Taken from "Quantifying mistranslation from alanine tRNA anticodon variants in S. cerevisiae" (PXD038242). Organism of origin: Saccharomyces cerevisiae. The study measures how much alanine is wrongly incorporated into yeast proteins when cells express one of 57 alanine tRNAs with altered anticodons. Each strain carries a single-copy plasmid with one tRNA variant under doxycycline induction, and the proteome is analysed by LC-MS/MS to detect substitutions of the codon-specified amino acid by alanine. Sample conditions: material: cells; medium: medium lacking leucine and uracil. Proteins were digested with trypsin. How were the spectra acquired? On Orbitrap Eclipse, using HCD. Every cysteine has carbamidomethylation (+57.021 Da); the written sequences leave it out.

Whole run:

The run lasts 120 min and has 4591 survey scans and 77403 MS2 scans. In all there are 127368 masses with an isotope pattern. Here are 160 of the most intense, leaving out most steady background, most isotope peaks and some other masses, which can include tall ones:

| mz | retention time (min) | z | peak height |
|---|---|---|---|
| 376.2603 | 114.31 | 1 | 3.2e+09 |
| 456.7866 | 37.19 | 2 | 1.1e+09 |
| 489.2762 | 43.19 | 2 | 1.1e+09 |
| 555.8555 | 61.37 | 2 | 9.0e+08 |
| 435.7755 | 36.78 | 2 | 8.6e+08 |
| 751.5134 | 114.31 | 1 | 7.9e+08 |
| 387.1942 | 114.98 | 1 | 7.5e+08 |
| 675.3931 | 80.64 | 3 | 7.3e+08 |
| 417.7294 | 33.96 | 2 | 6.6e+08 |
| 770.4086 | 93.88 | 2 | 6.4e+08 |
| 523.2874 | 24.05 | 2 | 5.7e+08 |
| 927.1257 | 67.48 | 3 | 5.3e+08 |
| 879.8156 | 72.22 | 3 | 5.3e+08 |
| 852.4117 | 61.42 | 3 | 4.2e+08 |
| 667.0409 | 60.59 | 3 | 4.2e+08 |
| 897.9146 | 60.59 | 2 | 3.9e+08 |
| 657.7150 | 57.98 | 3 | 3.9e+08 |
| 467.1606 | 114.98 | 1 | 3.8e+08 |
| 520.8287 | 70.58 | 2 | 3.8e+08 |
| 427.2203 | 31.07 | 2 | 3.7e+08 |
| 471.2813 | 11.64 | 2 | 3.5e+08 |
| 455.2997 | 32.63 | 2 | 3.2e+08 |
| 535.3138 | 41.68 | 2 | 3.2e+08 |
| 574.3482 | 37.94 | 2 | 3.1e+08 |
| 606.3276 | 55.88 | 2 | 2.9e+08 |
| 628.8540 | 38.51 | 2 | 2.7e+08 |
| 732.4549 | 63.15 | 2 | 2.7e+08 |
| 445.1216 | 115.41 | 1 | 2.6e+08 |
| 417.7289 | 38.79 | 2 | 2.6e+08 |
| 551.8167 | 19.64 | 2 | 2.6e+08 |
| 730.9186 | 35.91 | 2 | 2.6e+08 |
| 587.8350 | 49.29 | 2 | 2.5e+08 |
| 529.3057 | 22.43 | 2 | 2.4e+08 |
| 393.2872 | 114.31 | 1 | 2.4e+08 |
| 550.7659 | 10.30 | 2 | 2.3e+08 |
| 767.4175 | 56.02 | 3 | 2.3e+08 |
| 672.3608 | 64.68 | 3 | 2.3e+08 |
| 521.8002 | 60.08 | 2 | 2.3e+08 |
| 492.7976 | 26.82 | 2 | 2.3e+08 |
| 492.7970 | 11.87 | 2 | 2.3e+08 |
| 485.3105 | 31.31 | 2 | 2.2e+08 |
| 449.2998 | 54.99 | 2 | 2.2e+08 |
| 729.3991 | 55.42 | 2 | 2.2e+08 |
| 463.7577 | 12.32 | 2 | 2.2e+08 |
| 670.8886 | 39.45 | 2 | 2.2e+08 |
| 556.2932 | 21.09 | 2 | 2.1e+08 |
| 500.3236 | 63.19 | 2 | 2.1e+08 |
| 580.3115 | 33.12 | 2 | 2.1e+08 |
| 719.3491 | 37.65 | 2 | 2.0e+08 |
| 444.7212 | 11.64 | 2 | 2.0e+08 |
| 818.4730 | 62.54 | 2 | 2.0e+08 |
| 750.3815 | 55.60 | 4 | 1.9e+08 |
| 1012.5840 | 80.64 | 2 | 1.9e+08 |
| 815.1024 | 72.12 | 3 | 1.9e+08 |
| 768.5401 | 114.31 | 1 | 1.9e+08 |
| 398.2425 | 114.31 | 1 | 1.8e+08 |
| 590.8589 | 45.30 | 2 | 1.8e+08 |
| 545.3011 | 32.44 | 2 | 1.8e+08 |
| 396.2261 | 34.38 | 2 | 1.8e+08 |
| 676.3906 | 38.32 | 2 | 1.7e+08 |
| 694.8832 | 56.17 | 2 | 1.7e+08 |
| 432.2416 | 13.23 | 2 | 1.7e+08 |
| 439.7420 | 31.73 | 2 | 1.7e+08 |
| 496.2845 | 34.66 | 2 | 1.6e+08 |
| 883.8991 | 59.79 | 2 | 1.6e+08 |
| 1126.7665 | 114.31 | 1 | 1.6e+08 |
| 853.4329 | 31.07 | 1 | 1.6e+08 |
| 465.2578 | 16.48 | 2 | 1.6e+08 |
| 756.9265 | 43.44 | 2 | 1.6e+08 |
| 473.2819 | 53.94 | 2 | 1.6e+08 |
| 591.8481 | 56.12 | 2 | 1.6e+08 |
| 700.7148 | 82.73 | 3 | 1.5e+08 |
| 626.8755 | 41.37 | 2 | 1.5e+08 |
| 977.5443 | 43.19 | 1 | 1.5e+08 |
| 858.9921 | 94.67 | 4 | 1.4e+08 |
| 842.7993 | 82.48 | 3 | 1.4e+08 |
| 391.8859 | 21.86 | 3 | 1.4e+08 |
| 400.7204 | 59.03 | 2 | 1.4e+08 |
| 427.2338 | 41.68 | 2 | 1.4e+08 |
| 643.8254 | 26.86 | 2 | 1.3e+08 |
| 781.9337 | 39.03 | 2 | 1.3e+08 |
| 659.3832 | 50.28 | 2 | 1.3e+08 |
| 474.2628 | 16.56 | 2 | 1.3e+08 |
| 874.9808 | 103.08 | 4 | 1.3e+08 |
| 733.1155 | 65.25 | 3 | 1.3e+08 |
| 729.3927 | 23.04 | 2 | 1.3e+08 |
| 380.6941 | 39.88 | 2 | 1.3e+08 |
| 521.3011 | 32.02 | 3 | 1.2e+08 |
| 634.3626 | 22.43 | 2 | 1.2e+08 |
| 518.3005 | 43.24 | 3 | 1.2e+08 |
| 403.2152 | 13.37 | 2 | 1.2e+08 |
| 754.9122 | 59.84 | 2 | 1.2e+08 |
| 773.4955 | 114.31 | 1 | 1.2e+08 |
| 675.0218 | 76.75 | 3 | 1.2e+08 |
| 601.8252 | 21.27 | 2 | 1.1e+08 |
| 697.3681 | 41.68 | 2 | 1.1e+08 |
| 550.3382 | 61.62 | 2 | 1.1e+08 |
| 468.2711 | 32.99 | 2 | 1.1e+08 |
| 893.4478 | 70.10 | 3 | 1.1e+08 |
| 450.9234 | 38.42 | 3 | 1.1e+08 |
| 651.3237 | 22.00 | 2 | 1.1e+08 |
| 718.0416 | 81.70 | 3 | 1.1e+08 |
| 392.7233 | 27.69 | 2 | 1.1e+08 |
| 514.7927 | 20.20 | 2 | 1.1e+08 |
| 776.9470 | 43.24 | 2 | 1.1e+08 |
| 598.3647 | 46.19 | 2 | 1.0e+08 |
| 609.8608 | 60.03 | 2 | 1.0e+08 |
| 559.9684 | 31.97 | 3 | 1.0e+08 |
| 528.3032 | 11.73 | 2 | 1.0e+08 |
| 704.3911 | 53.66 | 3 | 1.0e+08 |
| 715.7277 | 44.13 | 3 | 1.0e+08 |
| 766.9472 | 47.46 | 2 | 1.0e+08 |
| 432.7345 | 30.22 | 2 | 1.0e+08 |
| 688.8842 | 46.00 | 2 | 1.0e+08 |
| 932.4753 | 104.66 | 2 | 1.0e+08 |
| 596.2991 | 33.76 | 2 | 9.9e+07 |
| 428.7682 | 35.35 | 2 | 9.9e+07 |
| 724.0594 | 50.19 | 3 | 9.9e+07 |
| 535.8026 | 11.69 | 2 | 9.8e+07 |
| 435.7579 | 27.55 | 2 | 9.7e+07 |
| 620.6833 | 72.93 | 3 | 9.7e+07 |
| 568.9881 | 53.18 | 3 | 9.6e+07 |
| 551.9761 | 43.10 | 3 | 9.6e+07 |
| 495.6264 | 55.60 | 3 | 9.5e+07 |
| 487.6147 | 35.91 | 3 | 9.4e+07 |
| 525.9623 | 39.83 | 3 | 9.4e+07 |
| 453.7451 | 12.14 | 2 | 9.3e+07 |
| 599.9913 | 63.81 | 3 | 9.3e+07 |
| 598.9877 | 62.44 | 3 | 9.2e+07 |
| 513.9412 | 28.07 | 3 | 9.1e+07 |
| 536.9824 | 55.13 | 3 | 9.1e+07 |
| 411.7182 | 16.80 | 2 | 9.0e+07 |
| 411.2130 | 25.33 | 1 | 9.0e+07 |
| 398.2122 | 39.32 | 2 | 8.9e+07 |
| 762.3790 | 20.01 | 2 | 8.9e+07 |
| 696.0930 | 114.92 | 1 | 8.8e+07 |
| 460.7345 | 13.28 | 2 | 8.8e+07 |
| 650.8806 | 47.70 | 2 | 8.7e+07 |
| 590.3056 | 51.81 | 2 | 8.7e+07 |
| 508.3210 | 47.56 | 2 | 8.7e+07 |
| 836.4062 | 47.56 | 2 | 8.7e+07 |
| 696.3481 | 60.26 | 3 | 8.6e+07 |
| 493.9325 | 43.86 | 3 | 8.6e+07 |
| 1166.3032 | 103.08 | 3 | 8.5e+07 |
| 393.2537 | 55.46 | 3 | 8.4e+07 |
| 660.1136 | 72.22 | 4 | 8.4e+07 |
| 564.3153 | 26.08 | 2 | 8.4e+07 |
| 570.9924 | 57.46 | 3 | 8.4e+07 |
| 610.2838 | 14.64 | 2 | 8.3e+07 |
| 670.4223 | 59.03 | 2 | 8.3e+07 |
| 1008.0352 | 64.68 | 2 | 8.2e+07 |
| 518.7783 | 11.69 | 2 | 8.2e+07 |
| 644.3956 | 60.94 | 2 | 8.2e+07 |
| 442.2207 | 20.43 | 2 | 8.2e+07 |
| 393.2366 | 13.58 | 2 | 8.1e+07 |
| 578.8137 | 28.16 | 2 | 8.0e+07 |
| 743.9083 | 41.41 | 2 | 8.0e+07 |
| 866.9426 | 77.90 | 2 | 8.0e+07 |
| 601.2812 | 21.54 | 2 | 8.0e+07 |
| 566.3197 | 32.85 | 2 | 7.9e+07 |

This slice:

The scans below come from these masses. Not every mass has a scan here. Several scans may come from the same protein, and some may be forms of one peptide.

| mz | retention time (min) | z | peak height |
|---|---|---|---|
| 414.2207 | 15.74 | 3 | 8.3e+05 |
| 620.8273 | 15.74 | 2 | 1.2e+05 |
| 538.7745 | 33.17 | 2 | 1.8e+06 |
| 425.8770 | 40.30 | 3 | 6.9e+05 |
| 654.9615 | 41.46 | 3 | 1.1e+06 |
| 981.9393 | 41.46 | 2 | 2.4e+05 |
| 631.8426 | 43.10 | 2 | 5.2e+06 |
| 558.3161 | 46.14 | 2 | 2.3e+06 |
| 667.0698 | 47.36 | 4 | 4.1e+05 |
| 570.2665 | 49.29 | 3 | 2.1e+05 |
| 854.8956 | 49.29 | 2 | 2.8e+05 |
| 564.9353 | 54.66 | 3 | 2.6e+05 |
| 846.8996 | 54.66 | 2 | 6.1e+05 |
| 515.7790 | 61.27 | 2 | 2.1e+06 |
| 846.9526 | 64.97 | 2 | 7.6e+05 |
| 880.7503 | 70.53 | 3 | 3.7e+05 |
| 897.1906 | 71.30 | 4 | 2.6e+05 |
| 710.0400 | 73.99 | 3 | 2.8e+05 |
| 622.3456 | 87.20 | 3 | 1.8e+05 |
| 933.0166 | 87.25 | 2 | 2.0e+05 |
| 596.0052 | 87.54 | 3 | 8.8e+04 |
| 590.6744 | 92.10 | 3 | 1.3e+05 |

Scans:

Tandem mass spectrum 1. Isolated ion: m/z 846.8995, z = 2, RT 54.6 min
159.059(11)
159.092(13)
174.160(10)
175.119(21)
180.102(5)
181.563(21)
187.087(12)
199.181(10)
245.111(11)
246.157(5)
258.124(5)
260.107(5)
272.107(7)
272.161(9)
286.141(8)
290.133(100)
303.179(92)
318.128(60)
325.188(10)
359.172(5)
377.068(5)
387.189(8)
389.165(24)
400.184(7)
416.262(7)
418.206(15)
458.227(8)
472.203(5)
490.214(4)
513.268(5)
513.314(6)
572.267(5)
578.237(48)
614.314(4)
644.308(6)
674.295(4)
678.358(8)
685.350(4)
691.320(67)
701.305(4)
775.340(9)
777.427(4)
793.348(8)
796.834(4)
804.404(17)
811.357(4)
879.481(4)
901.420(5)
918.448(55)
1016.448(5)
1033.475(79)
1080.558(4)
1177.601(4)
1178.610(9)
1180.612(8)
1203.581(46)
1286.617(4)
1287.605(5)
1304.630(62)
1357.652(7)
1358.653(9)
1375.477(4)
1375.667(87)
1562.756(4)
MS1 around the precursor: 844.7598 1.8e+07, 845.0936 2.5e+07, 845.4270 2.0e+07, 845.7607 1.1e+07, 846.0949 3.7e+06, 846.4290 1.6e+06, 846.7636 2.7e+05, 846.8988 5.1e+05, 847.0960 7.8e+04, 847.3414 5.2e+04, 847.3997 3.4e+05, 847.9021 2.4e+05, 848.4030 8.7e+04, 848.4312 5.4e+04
Candidate: MWATK(ac)DNIICDQR - 0.99
Peak annotations: Imm-W 159.092, y1 175.119, int WA 258.124, int TK(ac) 272.161, int K(ac)D 286.141, a2 290.133, y2 303.179, b2 318.128, int WAT 359.172, int TK(ac)D 387.189, b3 389.165, int K(ac)DN 400.184, y3 418.206, int ATK(ac)D 458.227, b4-H2O 472.203, b4 490.214, int K(ac)DNI 513.268, y4 578.237, y10-NH3^2 644.308, y5-NH3 674.295, y5 691.320, b6 775.340, y6 804.404, y7-NH3 901.420, y7 918.448, y8-NH3 1016.448, y8 1033.475, y9 1203.581, y10-H2O 1286.617, y10-NH3 1287.605, y10 1304.630, y11-H2O 1357.652, y11-H2O+i 1358.653, y11 1375.667

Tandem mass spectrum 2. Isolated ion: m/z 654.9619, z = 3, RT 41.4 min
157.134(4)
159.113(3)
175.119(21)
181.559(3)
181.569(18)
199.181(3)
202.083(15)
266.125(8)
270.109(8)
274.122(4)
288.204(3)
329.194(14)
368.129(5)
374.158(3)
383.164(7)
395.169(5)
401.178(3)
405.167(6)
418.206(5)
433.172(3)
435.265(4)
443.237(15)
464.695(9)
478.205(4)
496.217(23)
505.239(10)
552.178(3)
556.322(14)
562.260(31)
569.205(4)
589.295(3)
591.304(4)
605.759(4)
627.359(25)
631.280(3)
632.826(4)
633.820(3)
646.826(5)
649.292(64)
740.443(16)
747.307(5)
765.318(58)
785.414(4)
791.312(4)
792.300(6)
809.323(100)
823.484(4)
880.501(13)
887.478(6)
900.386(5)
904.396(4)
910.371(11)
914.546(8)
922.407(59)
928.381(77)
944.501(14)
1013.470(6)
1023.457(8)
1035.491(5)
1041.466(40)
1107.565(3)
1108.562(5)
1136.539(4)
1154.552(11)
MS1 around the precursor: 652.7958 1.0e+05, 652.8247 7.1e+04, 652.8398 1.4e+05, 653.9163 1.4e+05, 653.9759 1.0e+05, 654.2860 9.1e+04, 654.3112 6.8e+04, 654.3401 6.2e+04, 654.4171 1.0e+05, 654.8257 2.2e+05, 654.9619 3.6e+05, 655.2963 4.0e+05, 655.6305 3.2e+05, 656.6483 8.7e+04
Candidate: HQETPGDYLLCSGSQDR - 0.99
Peak annotations: y1 175.119, b2 266.125, int PGD 270.109, int LC 274.122, b7-H2O^2 374.158, b7^2 383.164, b3 395.169, y3-NH3 401.178, y7^2 405.167, y3 418.206, int PGDY 433.172, b8^2 464.695, b4-H2O 478.205, b4 496.217, y4 505.239, y5 562.260, y6-H2O 631.280, y6 649.292, b7-H2O 747.307, b7 765.318, y7-H2O 791.312, y7-NH3 792.300, y7 809.323, a8 900.386, y8-H2O 904.396, b8-H2O 910.371, y8 922.407, b8 928.381, a9 1013.470, b9-H2O 1023.457, y9 1035.491, b9 1041.466, b10-H2O 1136.539, b10 1154.552

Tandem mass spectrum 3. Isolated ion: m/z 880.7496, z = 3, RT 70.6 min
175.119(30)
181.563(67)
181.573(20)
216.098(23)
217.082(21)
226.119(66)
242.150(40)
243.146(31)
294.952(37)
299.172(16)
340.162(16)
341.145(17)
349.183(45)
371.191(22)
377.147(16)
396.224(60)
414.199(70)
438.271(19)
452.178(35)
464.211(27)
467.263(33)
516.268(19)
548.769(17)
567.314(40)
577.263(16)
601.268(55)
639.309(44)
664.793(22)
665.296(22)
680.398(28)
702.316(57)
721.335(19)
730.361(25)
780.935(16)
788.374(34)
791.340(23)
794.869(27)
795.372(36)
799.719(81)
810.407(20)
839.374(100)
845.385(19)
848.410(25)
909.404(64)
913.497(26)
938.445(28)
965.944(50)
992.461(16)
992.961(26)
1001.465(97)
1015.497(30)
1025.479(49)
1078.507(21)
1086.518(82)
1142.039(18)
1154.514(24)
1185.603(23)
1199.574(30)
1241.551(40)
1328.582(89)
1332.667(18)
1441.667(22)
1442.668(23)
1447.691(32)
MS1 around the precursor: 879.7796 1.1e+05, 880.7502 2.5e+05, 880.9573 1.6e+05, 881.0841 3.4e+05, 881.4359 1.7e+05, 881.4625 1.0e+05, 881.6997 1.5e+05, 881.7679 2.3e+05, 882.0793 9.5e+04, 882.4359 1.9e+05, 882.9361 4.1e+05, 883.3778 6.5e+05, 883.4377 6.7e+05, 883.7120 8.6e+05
Candidate: (ac)-SNPQK(ac)ALNDFLSSESVHTHDSSR - 0.99
Peak annotations: y1 175.119, a2 216.098, int SE 217.082, int PQ 226.119, int K(ac)A 242.150, int QK(ac) 299.172, int NPQ 340.162, b3 341.145, y3 349.183, int NDF 377.147, int PQK(ac) 396.224, int ALND 414.199, b4-NH3 452.178, y4 464.211, int PQK(ac)A 467.263, y5 601.268, b5 639.309, y12^2 664.793, y12^2+i 665.296, y6 702.316, y13^2 721.335, y14^2 794.869, y14^2+i 795.372, y21^3 799.719, y7 839.374, y16^2 909.404, y8 938.445, y17^2 965.944, y18-H2O^2 992.461, y18-NH3^2 992.961, y18^2 1001.465, y9 1025.479, y19^2 1086.518, y20-NH3^2 1142.039, y10 1154.514, b10 1199.574, y11 1241.551, y12 1328.582, y13 1441.667, y13+i 1442.668

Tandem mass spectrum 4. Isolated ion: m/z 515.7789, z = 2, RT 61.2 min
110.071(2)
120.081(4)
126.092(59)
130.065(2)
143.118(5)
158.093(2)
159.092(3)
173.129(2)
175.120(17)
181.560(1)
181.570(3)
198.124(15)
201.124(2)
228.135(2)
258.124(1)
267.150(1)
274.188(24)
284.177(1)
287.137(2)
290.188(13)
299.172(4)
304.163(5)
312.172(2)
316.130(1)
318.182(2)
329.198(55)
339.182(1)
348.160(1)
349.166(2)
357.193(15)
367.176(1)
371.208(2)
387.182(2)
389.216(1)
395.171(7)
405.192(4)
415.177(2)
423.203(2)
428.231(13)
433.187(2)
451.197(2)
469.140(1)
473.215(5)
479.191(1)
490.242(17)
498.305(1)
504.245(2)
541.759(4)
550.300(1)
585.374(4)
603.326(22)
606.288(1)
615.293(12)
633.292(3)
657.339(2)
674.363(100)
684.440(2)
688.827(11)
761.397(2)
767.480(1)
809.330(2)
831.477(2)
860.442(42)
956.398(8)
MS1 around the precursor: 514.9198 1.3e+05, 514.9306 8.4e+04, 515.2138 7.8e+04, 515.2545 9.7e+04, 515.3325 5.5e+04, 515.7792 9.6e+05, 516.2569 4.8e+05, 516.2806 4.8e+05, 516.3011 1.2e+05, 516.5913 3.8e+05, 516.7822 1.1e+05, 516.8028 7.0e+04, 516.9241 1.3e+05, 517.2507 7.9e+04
Candidate: K(ac)WALWER - 0.99
Peak annotations: Imm-K(ac)-NH3 126.092, a1 143.118, y1-NH3 158.093, Imm-W 159.092, y1 175.120, int WA 258.124, y2-NH3 287.137, y2 304.163, int WE 316.130, a2 329.198, b2-H2O 339.182, b2 357.193, int WAL 371.208, b3 428.231, y3-NH3 473.215, y3 490.242, y4 603.326, y5-NH3 657.339, y5 674.363, y6 860.442

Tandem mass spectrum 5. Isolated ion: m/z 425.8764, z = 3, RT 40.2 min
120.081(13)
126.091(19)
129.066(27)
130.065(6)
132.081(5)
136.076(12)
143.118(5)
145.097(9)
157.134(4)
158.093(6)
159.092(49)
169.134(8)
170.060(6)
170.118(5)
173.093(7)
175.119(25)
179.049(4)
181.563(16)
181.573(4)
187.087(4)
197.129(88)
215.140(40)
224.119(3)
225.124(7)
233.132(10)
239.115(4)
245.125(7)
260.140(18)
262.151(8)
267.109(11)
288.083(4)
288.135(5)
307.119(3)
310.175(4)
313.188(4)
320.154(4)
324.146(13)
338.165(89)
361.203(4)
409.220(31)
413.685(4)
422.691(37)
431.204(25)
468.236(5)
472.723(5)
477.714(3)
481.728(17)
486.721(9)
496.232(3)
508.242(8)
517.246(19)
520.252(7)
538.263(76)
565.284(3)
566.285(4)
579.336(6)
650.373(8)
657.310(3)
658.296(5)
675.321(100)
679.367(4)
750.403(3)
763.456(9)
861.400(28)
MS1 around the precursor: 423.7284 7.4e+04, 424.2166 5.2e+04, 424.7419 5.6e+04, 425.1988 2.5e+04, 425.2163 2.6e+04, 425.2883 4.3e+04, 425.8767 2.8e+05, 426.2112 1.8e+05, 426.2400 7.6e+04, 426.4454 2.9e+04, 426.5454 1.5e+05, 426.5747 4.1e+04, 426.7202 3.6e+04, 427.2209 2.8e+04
Candidate: EIATWHEFSR - 0.99
Peak annotations: Imm-F 120.081, int AT-CO 145.097, y1-NH3 158.093, Imm-W 159.092, int AT 173.093, y1 175.119, a2 215.140, b2-H2O 225.124, int HE-CO 239.115, y2-NH3 245.125, int TW-CO 260.140, y2 262.151, int HE 267.109, int TW 288.135, int WH 324.146, y5^2 338.165, y3 409.220, y6-NH3^2 422.691, y6^2 431.204, y7-H2O^2 472.723, y7^2 481.728, int ATWH 496.232, y8-H2O^2 508.242, y8^2 517.246, y4-H2O 520.252, y4 538.263, y5-H2O 657.310, y5-NH3 658.296, y5 675.321, y6 861.400

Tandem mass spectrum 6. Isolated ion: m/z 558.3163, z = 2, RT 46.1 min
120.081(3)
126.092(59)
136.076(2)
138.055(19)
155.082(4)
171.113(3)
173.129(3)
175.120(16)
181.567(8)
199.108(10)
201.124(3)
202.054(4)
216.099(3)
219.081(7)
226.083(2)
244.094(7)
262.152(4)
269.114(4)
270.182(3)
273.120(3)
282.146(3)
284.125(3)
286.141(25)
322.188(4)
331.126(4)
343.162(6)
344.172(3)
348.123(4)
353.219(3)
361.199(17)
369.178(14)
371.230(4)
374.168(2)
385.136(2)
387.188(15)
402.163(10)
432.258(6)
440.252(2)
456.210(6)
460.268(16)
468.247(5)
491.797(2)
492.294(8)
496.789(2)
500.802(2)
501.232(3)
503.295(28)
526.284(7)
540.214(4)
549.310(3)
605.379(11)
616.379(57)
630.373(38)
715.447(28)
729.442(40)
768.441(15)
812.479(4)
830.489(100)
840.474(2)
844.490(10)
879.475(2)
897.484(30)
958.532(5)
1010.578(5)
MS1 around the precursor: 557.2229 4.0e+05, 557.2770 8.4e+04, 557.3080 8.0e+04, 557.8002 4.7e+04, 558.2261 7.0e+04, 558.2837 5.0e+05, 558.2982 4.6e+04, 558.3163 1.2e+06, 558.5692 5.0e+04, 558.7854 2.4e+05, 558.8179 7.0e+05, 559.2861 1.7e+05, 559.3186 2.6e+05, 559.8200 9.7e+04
Candidate: DK(ac)TVK(ac)VWR - 0.90
Peak annotations: Imm-K(ac)-NH3 126.092, int TV-CO 173.129, y1 175.120, int TV 201.124, b2-NH3 269.114, int VK(ac) 270.182, b2 286.141, y2-NH3 344.172, int K(ac)TV-H2O 353.219, y2 361.199, b3-H2O 369.178, int K(ac)TV 371.230, b3 387.188, y3 460.268, b4-H2O 468.247, y7-H2O^2 491.797, y7^2 500.802, prec-H2O^2 549.310, y4 630.373, y5 729.442, y6-H2O 812.479, y6 830.489

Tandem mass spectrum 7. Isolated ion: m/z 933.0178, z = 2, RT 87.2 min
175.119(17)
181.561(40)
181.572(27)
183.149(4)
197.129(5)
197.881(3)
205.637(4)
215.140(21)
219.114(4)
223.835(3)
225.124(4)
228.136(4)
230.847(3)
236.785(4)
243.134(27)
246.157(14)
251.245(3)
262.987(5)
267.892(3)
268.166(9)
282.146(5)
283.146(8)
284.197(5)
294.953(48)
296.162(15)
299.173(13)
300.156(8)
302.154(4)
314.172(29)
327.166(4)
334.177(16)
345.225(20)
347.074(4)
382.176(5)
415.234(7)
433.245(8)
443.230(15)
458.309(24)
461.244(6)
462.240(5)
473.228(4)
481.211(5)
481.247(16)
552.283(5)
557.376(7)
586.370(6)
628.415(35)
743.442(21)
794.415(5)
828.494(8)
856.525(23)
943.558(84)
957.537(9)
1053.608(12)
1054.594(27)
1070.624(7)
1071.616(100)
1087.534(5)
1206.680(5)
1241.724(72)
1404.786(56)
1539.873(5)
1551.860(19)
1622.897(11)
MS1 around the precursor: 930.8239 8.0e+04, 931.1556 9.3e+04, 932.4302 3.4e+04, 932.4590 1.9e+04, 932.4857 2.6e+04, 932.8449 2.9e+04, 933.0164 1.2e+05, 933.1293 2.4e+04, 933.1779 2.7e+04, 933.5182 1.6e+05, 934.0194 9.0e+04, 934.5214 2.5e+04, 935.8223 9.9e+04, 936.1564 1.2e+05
Candidate: ELAFYK(ac)QSLDAVLVAR - 0.99
Peak annotations: y1 175.119, a2 215.140, int AF 219.114, b2-H2O 225.124, b2 243.134, y2 246.157, int AVL 284.197, b3-H2O 296.162, int K(ac)Q 299.173, int LDA 300.156, b3 314.172, int YK(ac) 334.177, y3 345.225, int AFY 382.176, a4 433.245, b4-H2O 443.230, y4 458.309, b4 461.244, int FYK(ac) 481.247, int AFYK(ac) 552.283, y5 557.376, y6 628.415, y7 743.442, b6 794.415, y8 856.525, y9 943.558, y10-H2O 1053.608, y10-NH3 1054.594, y10 1071.616, y11 1241.724, y12 1404.786, y13 1551.860, y14 1622.897

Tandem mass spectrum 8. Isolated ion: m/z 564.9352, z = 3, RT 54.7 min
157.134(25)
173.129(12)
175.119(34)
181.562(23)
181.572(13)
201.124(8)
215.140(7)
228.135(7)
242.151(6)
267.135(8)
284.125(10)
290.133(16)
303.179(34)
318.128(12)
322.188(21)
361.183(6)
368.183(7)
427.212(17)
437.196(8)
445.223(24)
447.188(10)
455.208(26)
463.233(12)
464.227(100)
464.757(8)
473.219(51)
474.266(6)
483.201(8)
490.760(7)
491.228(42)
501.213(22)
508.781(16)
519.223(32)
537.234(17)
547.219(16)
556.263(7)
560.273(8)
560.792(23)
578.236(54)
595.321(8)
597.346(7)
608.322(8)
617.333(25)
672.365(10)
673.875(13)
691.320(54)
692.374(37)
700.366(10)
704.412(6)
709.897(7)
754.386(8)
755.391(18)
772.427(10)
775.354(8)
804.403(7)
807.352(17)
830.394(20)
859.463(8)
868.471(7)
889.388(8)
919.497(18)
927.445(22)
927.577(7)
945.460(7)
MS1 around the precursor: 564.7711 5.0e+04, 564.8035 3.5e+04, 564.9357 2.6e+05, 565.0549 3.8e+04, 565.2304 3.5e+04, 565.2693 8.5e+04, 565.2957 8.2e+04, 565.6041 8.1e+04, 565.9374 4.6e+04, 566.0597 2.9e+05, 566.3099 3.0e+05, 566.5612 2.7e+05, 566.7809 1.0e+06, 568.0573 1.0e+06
Same neutral mass as scan 1, in a different charge state and at about the same time. The peaks in common include scan 1's b2, y1, y2, y4, y5 and y6.
Candidate: MWATK(ac)DNIICDQR - 0.99
Peak annotations: y1 175.119, a2 290.133, y2 303.179, b2 318.128, y4 578.236, y5 691.320, y6 804.403, b7 889.388

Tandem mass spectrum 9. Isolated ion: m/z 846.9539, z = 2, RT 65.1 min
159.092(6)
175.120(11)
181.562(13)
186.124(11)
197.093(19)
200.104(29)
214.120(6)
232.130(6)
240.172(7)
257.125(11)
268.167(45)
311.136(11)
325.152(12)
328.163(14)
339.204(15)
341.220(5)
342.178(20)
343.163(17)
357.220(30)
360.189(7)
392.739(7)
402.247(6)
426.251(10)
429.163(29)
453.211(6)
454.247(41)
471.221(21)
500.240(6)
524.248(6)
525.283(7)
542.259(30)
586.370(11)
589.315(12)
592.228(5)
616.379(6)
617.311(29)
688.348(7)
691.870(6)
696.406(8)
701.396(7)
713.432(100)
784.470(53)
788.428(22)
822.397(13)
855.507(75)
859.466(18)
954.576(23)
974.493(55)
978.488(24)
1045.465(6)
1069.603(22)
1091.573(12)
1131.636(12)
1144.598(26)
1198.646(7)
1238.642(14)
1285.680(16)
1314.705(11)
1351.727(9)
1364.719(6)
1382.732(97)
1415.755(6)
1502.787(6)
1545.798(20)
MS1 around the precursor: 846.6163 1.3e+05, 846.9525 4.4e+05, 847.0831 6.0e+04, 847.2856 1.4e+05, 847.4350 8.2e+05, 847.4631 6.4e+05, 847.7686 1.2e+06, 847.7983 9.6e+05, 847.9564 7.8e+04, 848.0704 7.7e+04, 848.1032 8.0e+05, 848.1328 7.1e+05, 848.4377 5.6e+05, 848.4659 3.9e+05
Candidate: NGK(ac)LFLGVGSSDLSTR - 0.90
Peak annotations: y1 175.120, b3-NH3 325.152, b3 342.178, y8 822.397, y10 978.488, y11 1091.573, y12 1238.642, y13 1351.727

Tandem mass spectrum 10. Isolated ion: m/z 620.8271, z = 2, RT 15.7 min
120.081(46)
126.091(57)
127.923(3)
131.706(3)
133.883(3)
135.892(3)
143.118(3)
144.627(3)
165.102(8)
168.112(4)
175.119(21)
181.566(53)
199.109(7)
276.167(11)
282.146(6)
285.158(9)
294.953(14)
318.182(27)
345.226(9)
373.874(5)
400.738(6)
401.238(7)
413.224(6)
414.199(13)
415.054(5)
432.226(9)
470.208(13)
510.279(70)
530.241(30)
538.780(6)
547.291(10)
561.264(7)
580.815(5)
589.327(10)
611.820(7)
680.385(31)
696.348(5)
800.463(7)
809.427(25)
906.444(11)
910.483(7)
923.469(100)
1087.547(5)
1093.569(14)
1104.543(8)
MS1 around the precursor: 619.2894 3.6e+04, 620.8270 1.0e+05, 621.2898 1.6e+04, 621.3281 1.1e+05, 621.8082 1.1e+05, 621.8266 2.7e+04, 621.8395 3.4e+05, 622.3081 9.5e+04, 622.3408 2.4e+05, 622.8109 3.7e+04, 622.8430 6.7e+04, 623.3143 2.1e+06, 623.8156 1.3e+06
Candidate: FK(ac)NEK(ac)PHTR - 0.90
Peak annotations: Imm-F 120.081, Imm-K(ac)-NH3 126.091, Imm-K(ac) 143.118, y1 175.119, y2 276.167, int K(ac)N 285.158, b2 318.182, y3 413.224, int K(ac)NE 414.199, b3 432.226, y4 510.279, y8-NH3^2 538.780, y8^2 547.291, b4 561.264, prec-H2O^2 611.820, y5 680.385, y6 809.427, y7-NH3 906.444, y7 923.469, y8 1093.569

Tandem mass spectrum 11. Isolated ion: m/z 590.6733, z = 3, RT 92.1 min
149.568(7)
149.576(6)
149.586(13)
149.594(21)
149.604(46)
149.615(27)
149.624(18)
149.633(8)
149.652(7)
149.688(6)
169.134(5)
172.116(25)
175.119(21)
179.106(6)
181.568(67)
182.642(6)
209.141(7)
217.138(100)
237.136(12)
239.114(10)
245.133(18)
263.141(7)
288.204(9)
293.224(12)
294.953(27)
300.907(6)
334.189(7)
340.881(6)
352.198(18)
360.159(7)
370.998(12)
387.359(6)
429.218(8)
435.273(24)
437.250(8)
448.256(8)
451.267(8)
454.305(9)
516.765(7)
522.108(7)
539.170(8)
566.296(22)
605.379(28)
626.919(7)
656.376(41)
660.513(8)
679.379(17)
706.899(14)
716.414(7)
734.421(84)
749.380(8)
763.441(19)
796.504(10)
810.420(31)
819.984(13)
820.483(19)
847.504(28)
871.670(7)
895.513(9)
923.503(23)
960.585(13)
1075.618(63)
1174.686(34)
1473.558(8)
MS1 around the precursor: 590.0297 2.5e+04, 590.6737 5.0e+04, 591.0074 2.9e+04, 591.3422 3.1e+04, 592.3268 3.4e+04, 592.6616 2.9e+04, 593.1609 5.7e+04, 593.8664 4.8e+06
Candidate: MILTHVDLIEK(ac)FLR - 0.99
Peak annotations: y1 175.119, int HV-CO 209.141, a2 217.138, int HV 237.136, int TH 239.114, b2 245.133, y2 288.204, int LTH-H2O 334.189, int LTH 352.198, y3 435.273, int LTHV 451.267, y4 605.379, y10^2 656.376, y11^2 706.899, y5-H2O 716.414, y5 734.421, y12^2 763.441, b7 810.420, y13^2 819.984, y13^2+i 820.483, y6 847.504, a8 895.513, b8 923.503, y7 960.585, y8 1075.618, y9 1174.686

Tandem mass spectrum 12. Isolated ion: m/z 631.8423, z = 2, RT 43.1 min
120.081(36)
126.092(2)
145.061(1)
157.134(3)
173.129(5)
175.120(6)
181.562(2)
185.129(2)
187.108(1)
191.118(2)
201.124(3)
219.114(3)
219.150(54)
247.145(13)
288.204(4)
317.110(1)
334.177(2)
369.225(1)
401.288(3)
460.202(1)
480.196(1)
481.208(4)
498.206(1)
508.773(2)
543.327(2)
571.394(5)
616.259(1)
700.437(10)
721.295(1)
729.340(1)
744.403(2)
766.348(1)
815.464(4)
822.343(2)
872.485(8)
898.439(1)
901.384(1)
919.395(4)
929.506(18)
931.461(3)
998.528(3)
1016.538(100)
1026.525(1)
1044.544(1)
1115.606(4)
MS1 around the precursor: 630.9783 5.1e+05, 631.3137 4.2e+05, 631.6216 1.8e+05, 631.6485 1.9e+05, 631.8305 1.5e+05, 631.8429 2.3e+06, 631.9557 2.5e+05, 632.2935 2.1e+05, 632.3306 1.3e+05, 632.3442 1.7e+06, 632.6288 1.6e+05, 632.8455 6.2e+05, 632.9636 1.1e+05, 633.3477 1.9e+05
Candidate: FVSGGDEK(ac)ILR - 0.99
Peak annotations: Imm-F 120.081, Imm-K(ac)-NH3 126.092, int SG 145.061, y1 175.120, int VS 187.108, a2 219.150, b2 247.145, y2 288.204, int SGGD 317.110, b3 334.177, y3 401.288, y9^2 508.773, y4 571.394, y5 700.437, y6 815.464, y7 872.485, y8 929.506, y9-H2O 998.528, y9 1016.538, y10 1115.606

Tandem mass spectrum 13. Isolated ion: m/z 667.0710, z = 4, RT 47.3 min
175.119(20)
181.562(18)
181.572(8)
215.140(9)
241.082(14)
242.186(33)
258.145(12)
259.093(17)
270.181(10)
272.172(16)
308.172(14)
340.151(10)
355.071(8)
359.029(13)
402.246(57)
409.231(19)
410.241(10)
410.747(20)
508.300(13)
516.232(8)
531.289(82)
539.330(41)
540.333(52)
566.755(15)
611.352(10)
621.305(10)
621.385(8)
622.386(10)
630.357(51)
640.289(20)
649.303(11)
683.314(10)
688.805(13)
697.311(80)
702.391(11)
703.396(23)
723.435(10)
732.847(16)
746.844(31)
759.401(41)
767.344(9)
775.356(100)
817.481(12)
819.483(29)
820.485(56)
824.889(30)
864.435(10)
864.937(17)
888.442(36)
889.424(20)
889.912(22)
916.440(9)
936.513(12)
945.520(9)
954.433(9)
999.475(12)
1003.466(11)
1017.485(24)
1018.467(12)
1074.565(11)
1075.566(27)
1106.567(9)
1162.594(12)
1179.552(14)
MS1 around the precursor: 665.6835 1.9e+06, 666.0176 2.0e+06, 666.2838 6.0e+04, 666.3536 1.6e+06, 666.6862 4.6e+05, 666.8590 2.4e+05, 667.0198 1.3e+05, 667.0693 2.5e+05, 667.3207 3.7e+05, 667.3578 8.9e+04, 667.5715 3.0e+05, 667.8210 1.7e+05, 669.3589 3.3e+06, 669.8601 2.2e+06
Candidate: K(ac)HNEIDHSEFNVGVEEEVEGK(ac)R - 0.90
Peak annotations: y1 175.119, int EE-H2O 241.082, int EE 259.093, b2 308.172, y3 402.246, y4 531.289, b9^2 566.755, y5 630.357, b10^2 640.289, b11^2 697.311, b12^2 746.844, y6 759.401, b13^2 775.356, b14^2 824.889, y7 888.442, y8-H2O 999.475, b8 1003.466, y8 1017.485, y20^2 1179.552

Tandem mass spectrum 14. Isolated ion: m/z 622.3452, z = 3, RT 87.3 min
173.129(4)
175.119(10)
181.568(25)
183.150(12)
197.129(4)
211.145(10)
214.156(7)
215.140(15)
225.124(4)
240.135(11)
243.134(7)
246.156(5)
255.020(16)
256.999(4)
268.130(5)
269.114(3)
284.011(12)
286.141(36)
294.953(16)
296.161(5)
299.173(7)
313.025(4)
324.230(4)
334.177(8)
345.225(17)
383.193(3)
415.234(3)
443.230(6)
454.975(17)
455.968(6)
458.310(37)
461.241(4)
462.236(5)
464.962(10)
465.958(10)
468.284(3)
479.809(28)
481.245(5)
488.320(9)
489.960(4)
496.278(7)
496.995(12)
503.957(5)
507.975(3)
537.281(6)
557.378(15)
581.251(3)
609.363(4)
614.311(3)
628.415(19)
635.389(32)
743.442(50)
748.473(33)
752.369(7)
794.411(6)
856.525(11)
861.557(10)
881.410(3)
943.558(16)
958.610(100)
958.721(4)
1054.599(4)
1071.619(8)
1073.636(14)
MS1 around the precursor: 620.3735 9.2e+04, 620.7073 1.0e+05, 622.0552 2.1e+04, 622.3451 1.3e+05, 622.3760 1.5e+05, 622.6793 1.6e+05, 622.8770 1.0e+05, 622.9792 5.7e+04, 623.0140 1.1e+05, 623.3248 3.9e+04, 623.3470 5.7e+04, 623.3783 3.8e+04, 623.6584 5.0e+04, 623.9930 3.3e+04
Same neutral mass as scan 7, at another charge and at about the same time. Recurring here: scan 7's y3, y4, y5, y6, y7, y8, y9 and y10.
Candidate: ELAFYK(ac)QSLDAVLVAR - 0.99
Peak annotations: y1 175.119, a2 215.140, b2-H2O 225.124, b2 243.134, y2 246.156, int DAV 286.141, b3-H2O 296.161, y3 345.225, b4-H2O 443.230, y4 458.310, b4 461.241, int YK(ac)Q 462.236, int FYK(ac) 481.245, y5 557.378, y6 628.415, y7 743.442, b6 794.411, y8 856.525, y9 943.558, y10-NH3 1054.599, y10 1071.619

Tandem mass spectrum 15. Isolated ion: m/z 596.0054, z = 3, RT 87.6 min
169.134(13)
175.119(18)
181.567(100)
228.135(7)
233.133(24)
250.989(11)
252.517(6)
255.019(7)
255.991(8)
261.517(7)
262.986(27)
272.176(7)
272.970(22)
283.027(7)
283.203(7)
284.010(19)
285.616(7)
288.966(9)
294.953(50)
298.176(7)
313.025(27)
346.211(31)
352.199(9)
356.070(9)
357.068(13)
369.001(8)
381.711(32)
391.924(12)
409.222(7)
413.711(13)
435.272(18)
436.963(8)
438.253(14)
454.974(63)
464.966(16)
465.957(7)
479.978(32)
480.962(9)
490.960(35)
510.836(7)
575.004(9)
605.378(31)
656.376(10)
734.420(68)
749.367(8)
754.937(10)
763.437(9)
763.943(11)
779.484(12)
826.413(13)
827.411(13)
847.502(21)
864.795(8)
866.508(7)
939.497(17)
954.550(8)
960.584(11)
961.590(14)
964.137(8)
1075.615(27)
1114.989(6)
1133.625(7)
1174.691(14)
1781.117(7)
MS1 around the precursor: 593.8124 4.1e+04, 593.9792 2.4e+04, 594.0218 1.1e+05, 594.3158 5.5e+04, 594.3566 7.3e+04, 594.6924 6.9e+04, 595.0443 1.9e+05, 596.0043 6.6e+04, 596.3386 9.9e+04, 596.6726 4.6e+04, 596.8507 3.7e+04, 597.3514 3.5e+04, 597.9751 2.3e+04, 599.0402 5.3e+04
Against scan 11, this peptide measures about 16.00 Da heavier. Recurring here: scan 11's y4, y5, y6, y7, y8, y9, y10^2 and y12^2. Moved by the same mass: that scan's b7 to 826.413, b8 to 939.497.
Candidate: M(ox)ILTHVDLIEK(ac)FLR - 0.99
Peak annotations: y1 175.119, a2 233.133, int LTH 352.199, b7^2 413.711, y3 435.272, y4 605.378, y10^2 656.376, y5 734.420, y12^2 763.437, y12^2+i 763.943, b7 826.413, b7+i 827.411, y6 847.502, b8 939.497, y7 960.584, y8 1075.615, y9 1174.691

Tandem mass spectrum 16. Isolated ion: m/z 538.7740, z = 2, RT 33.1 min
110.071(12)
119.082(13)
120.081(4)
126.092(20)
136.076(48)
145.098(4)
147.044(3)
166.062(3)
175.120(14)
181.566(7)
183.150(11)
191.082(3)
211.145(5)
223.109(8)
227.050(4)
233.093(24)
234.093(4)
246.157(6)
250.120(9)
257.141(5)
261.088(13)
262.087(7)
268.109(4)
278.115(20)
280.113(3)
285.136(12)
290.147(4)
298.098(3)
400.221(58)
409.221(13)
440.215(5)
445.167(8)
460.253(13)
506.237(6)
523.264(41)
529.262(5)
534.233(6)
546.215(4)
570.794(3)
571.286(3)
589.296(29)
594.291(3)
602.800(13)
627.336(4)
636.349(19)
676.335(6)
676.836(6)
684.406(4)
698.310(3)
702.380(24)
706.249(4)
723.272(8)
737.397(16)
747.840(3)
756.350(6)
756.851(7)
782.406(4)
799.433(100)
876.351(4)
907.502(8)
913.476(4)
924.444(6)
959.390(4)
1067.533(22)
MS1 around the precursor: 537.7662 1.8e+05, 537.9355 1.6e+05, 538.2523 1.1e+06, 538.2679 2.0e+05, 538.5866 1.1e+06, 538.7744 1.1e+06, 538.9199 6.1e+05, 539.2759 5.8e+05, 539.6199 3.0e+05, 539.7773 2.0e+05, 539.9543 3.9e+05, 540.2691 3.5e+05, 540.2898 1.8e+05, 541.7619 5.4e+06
Candidate: YNPLEK(ac)RD - 0.99
Peak annotations: Imm-K(ac)-NH3 126.092, Imm-Y 136.076, int PL-CO 183.150, int PL 211.145, a2 250.120, b2-NH3 261.088, b2 278.115, y2 290.147, y6^2 400.221, y3 460.253, y4-H2O 571.286, y4 589.296, y5 702.380, y6-NH3 782.406, y6 799.433, y7 913.476

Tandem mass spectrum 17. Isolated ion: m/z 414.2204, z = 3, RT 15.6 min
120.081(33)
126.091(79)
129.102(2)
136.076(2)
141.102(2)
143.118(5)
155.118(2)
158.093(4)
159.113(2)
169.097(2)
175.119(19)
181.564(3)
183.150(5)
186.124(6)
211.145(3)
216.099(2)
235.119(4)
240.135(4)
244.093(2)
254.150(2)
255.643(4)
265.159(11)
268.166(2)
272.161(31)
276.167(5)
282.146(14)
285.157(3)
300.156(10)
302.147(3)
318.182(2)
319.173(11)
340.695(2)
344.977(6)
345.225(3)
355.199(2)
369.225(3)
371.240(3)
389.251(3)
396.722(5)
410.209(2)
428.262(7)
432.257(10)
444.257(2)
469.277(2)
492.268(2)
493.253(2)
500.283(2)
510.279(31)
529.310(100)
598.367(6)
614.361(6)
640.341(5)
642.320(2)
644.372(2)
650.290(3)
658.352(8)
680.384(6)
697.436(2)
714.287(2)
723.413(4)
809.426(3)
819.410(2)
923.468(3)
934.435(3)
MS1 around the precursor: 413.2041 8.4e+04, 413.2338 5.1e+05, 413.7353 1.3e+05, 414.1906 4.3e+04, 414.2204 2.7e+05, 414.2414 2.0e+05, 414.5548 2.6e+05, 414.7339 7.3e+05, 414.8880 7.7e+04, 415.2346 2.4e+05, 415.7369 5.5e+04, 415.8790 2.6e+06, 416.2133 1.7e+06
The same neutral mass as scan 10, in a different charge state and at about the same time. The peaks in common include that scan's b2, y1, y2, y4, y5, y6 and y7.
Candidate: FK(ac)NEK(ac)PHTR - 0.90
Peak annotations: Imm-F 120.081, Imm-K(ac)-NH3 126.091, Imm-K(ac) 143.118, y1-NH3 158.093, y1 175.119, y4^2 255.643, y2 276.167, b2 318.182, y5^2 340.695, y4-H2O 492.268, y4-NH3 493.253, y4 510.279, y5 680.384, y6 809.426, y7 923.468

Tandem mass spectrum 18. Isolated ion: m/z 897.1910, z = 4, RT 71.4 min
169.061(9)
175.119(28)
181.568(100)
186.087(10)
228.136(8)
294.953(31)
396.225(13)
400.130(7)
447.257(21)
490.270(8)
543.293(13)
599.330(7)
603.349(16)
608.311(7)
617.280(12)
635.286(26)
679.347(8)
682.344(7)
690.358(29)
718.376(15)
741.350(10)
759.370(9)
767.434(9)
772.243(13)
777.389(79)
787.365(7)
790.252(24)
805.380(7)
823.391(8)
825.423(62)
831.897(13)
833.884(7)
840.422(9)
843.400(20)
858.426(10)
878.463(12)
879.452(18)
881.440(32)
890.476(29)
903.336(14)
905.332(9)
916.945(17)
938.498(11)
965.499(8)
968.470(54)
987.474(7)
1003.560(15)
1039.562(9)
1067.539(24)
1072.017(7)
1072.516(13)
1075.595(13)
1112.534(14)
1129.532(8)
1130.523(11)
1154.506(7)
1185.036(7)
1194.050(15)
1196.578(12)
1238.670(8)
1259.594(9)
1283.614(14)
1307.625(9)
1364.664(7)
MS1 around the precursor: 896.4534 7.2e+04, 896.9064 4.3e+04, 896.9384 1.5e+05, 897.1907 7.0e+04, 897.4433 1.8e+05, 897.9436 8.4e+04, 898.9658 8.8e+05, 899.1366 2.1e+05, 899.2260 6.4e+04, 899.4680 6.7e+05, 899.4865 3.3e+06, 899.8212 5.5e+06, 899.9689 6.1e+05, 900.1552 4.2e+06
Candidate: GQTTVSANVLNIEDFYK(ac)NADDAHTIPESHLSR with an M+1 precursor - 0.90
Peak annotations: b2-NH3 169.061, y1 175.119, b2 186.087, y5 599.330, b8-H2O 741.350, b8 759.370, y15-NH3^2 823.391, y7 825.423, y15^2 831.897, b9-H2O 840.422, b9 858.426, y16^2 916.945, y8 938.498, y9 1039.562, b11-H2O 1067.539, y18^2 1072.017, y18^2+i 1072.516, y19^2 1129.532, y20-H2O^2 1185.036, y20^2 1194.050, y22^2 1307.625

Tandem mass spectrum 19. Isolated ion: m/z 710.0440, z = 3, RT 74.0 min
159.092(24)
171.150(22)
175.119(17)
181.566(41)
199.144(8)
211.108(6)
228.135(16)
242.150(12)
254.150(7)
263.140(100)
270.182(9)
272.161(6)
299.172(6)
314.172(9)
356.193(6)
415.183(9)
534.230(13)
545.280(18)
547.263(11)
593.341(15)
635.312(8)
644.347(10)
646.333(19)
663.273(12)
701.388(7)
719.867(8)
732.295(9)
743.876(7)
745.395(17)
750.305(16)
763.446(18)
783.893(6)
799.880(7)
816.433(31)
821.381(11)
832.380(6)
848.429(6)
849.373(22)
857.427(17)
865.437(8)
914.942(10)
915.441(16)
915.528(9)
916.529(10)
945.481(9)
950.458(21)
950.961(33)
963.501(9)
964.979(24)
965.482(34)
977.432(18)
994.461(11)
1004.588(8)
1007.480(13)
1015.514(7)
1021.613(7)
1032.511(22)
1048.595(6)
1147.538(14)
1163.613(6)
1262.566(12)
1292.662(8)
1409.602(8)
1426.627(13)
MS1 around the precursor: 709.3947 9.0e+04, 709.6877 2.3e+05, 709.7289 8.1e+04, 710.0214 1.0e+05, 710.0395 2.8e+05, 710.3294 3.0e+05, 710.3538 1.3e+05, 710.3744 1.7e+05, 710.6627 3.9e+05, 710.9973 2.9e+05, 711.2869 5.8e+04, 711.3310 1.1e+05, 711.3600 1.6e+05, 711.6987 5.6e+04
Candidate: VVAELEGHEDWVK(ac)SLAFR with an M+1 precursor - 0.90
Peak annotations: Imm-W 159.092, a2 171.150, y1 175.119, b2 199.144, b3 270.182, y5 593.341, y12^2 743.876, y6 763.446, y13-NH3^2 799.880, y16^2 964.979, y16^2+i 965.482, y8 1048.595, y9 1163.613, y10 1292.662

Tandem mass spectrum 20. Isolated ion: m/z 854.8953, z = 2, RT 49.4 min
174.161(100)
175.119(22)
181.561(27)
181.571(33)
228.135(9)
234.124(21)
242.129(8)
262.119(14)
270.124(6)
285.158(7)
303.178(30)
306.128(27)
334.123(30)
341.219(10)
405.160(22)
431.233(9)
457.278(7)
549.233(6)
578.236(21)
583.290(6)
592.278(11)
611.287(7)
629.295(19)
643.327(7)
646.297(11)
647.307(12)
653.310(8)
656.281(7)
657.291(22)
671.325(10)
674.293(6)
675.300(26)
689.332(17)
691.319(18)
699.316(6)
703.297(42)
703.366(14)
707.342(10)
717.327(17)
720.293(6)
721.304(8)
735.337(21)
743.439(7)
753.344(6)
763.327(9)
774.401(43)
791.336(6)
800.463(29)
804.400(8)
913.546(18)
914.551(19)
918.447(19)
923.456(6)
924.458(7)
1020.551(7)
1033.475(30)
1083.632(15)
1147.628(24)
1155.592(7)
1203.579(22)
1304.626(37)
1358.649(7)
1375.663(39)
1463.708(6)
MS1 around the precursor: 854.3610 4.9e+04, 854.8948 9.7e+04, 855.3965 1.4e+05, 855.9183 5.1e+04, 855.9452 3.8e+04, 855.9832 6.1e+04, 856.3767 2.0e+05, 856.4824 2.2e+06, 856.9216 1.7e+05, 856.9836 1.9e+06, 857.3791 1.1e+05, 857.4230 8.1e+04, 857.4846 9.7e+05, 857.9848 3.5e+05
Compared with scan 1, the neutral mass is about 15.99 Da heavier. Recurring here: that scan's y4, y5, y6, y7, y8, y9, y10 and y11. Shifted by that mass: scan 1's b2 to 334.123, b3 to 405.160, b6 to 791.336.
Candidate: M(ox)WATK(ac)DNIICDQR - 0.98
Peak annotations: y1 175.119, b2-CH4SO 270.124, y2 303.178, a2 306.128, b2 334.123, int NII 341.219, b3 405.160, y4 578.236, b10^2 646.297, y5-NH3 674.293, y5 691.319, b6 791.336, y6 804.400, y7 918.447, y8 1033.475, y9 1203.579, y10 1304.626, y11-NH3 1358.649, y11 1375.663

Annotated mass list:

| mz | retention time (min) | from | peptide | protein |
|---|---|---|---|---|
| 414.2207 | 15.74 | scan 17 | FK(ac)NEK(ac)PHTR | ELP2 |
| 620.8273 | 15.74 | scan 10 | FK(ac)NEK(ac)PHTR | ELP2 |
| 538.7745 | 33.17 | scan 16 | YNPLEK(ac)RD | RPB10 |
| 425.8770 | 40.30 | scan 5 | EIATWHEFSR | ELP2 |
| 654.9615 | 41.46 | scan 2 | HQETPGDYLLCSGSQDR | ELP2 |
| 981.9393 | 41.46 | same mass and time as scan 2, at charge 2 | HQETPGDYLLCSGSQDR | ELP2 |
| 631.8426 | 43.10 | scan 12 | FVSGGDEK(ac)ILR | ELP2 |
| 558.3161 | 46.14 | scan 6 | DK(ac)TVK(ac)VWR | ELP2 |
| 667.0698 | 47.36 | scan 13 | K(ac)HNEIDHSEFNVGVEEEVEGK(ac)R | EBP2 |
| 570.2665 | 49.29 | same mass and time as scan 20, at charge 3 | M(ox)WATK(ac)DNIICDQR | ELP2 |
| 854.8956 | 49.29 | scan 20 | M(ox)WATK(ac)DNIICDQR | ELP2 |
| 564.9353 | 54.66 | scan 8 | MWATK(ac)DNIICDQR | ELP2 |
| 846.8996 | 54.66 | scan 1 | MWATK(ac)DNIICDQR | ELP2 |
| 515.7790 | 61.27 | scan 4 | K(ac)WALWER | ELP2 |
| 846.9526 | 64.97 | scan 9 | NGK(ac)LFLGVGSSDLSTR | ELP2 |
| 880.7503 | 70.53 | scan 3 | (ac)-SNPQK(ac)ALNDFLSSESVHTHDSSR | FPS1 |
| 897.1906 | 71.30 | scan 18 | GQTTVSANVLNIEDFYK(ac)NADDAHTIPESHLSR with an M+1 precursor | FPS1 |
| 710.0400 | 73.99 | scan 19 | VVAELEGHEDWVK(ac)SLAFR with an M+1 precursor | ELP2 |
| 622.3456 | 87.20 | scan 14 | ELAFYK(ac)QSLDAVLVAR | EBP2 |
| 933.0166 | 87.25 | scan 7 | ELAFYK(ac)QSLDAVLVAR | EBP2 |
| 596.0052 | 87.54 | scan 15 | M(ox)ILTHVDLIEK(ac)FLR | RPB10 |
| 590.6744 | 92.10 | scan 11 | MILTHVDLIEK(ac)FLR | RPB10 |

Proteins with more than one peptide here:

- Scans 1, 2, 4, 5, 6, 8, 9, 10, 12, 17, 19 and 20: 9 peptides of Elongator complex protein 2 (ELP2, P42935). These scans cover residues 194-228, 366-378, 425-434, 453-463, 629-635, 646-654, 676-683 and 766-781 of its 788 residues.
- Scans 3 and 18: 2 peptides of Glycerol uptake/efflux facilitator protein (FPS1, P23900). These scans cover residues 2-24 and 145-176 of its 669 residues.
- Scans 7, 13 and 14: 2 peptides of rRNA-processing protein EBP2 (EBP2, P36049). These scans cover residues 243-258 and 345-366 of its 427 residues.
- Scans 11, 15 and 16: 2 peptides of DNA-directed RNA polymerases I, II, and III subunit RPABC5 (RPB10, P22139). These scans cover residues 49-70 of its 70 residues.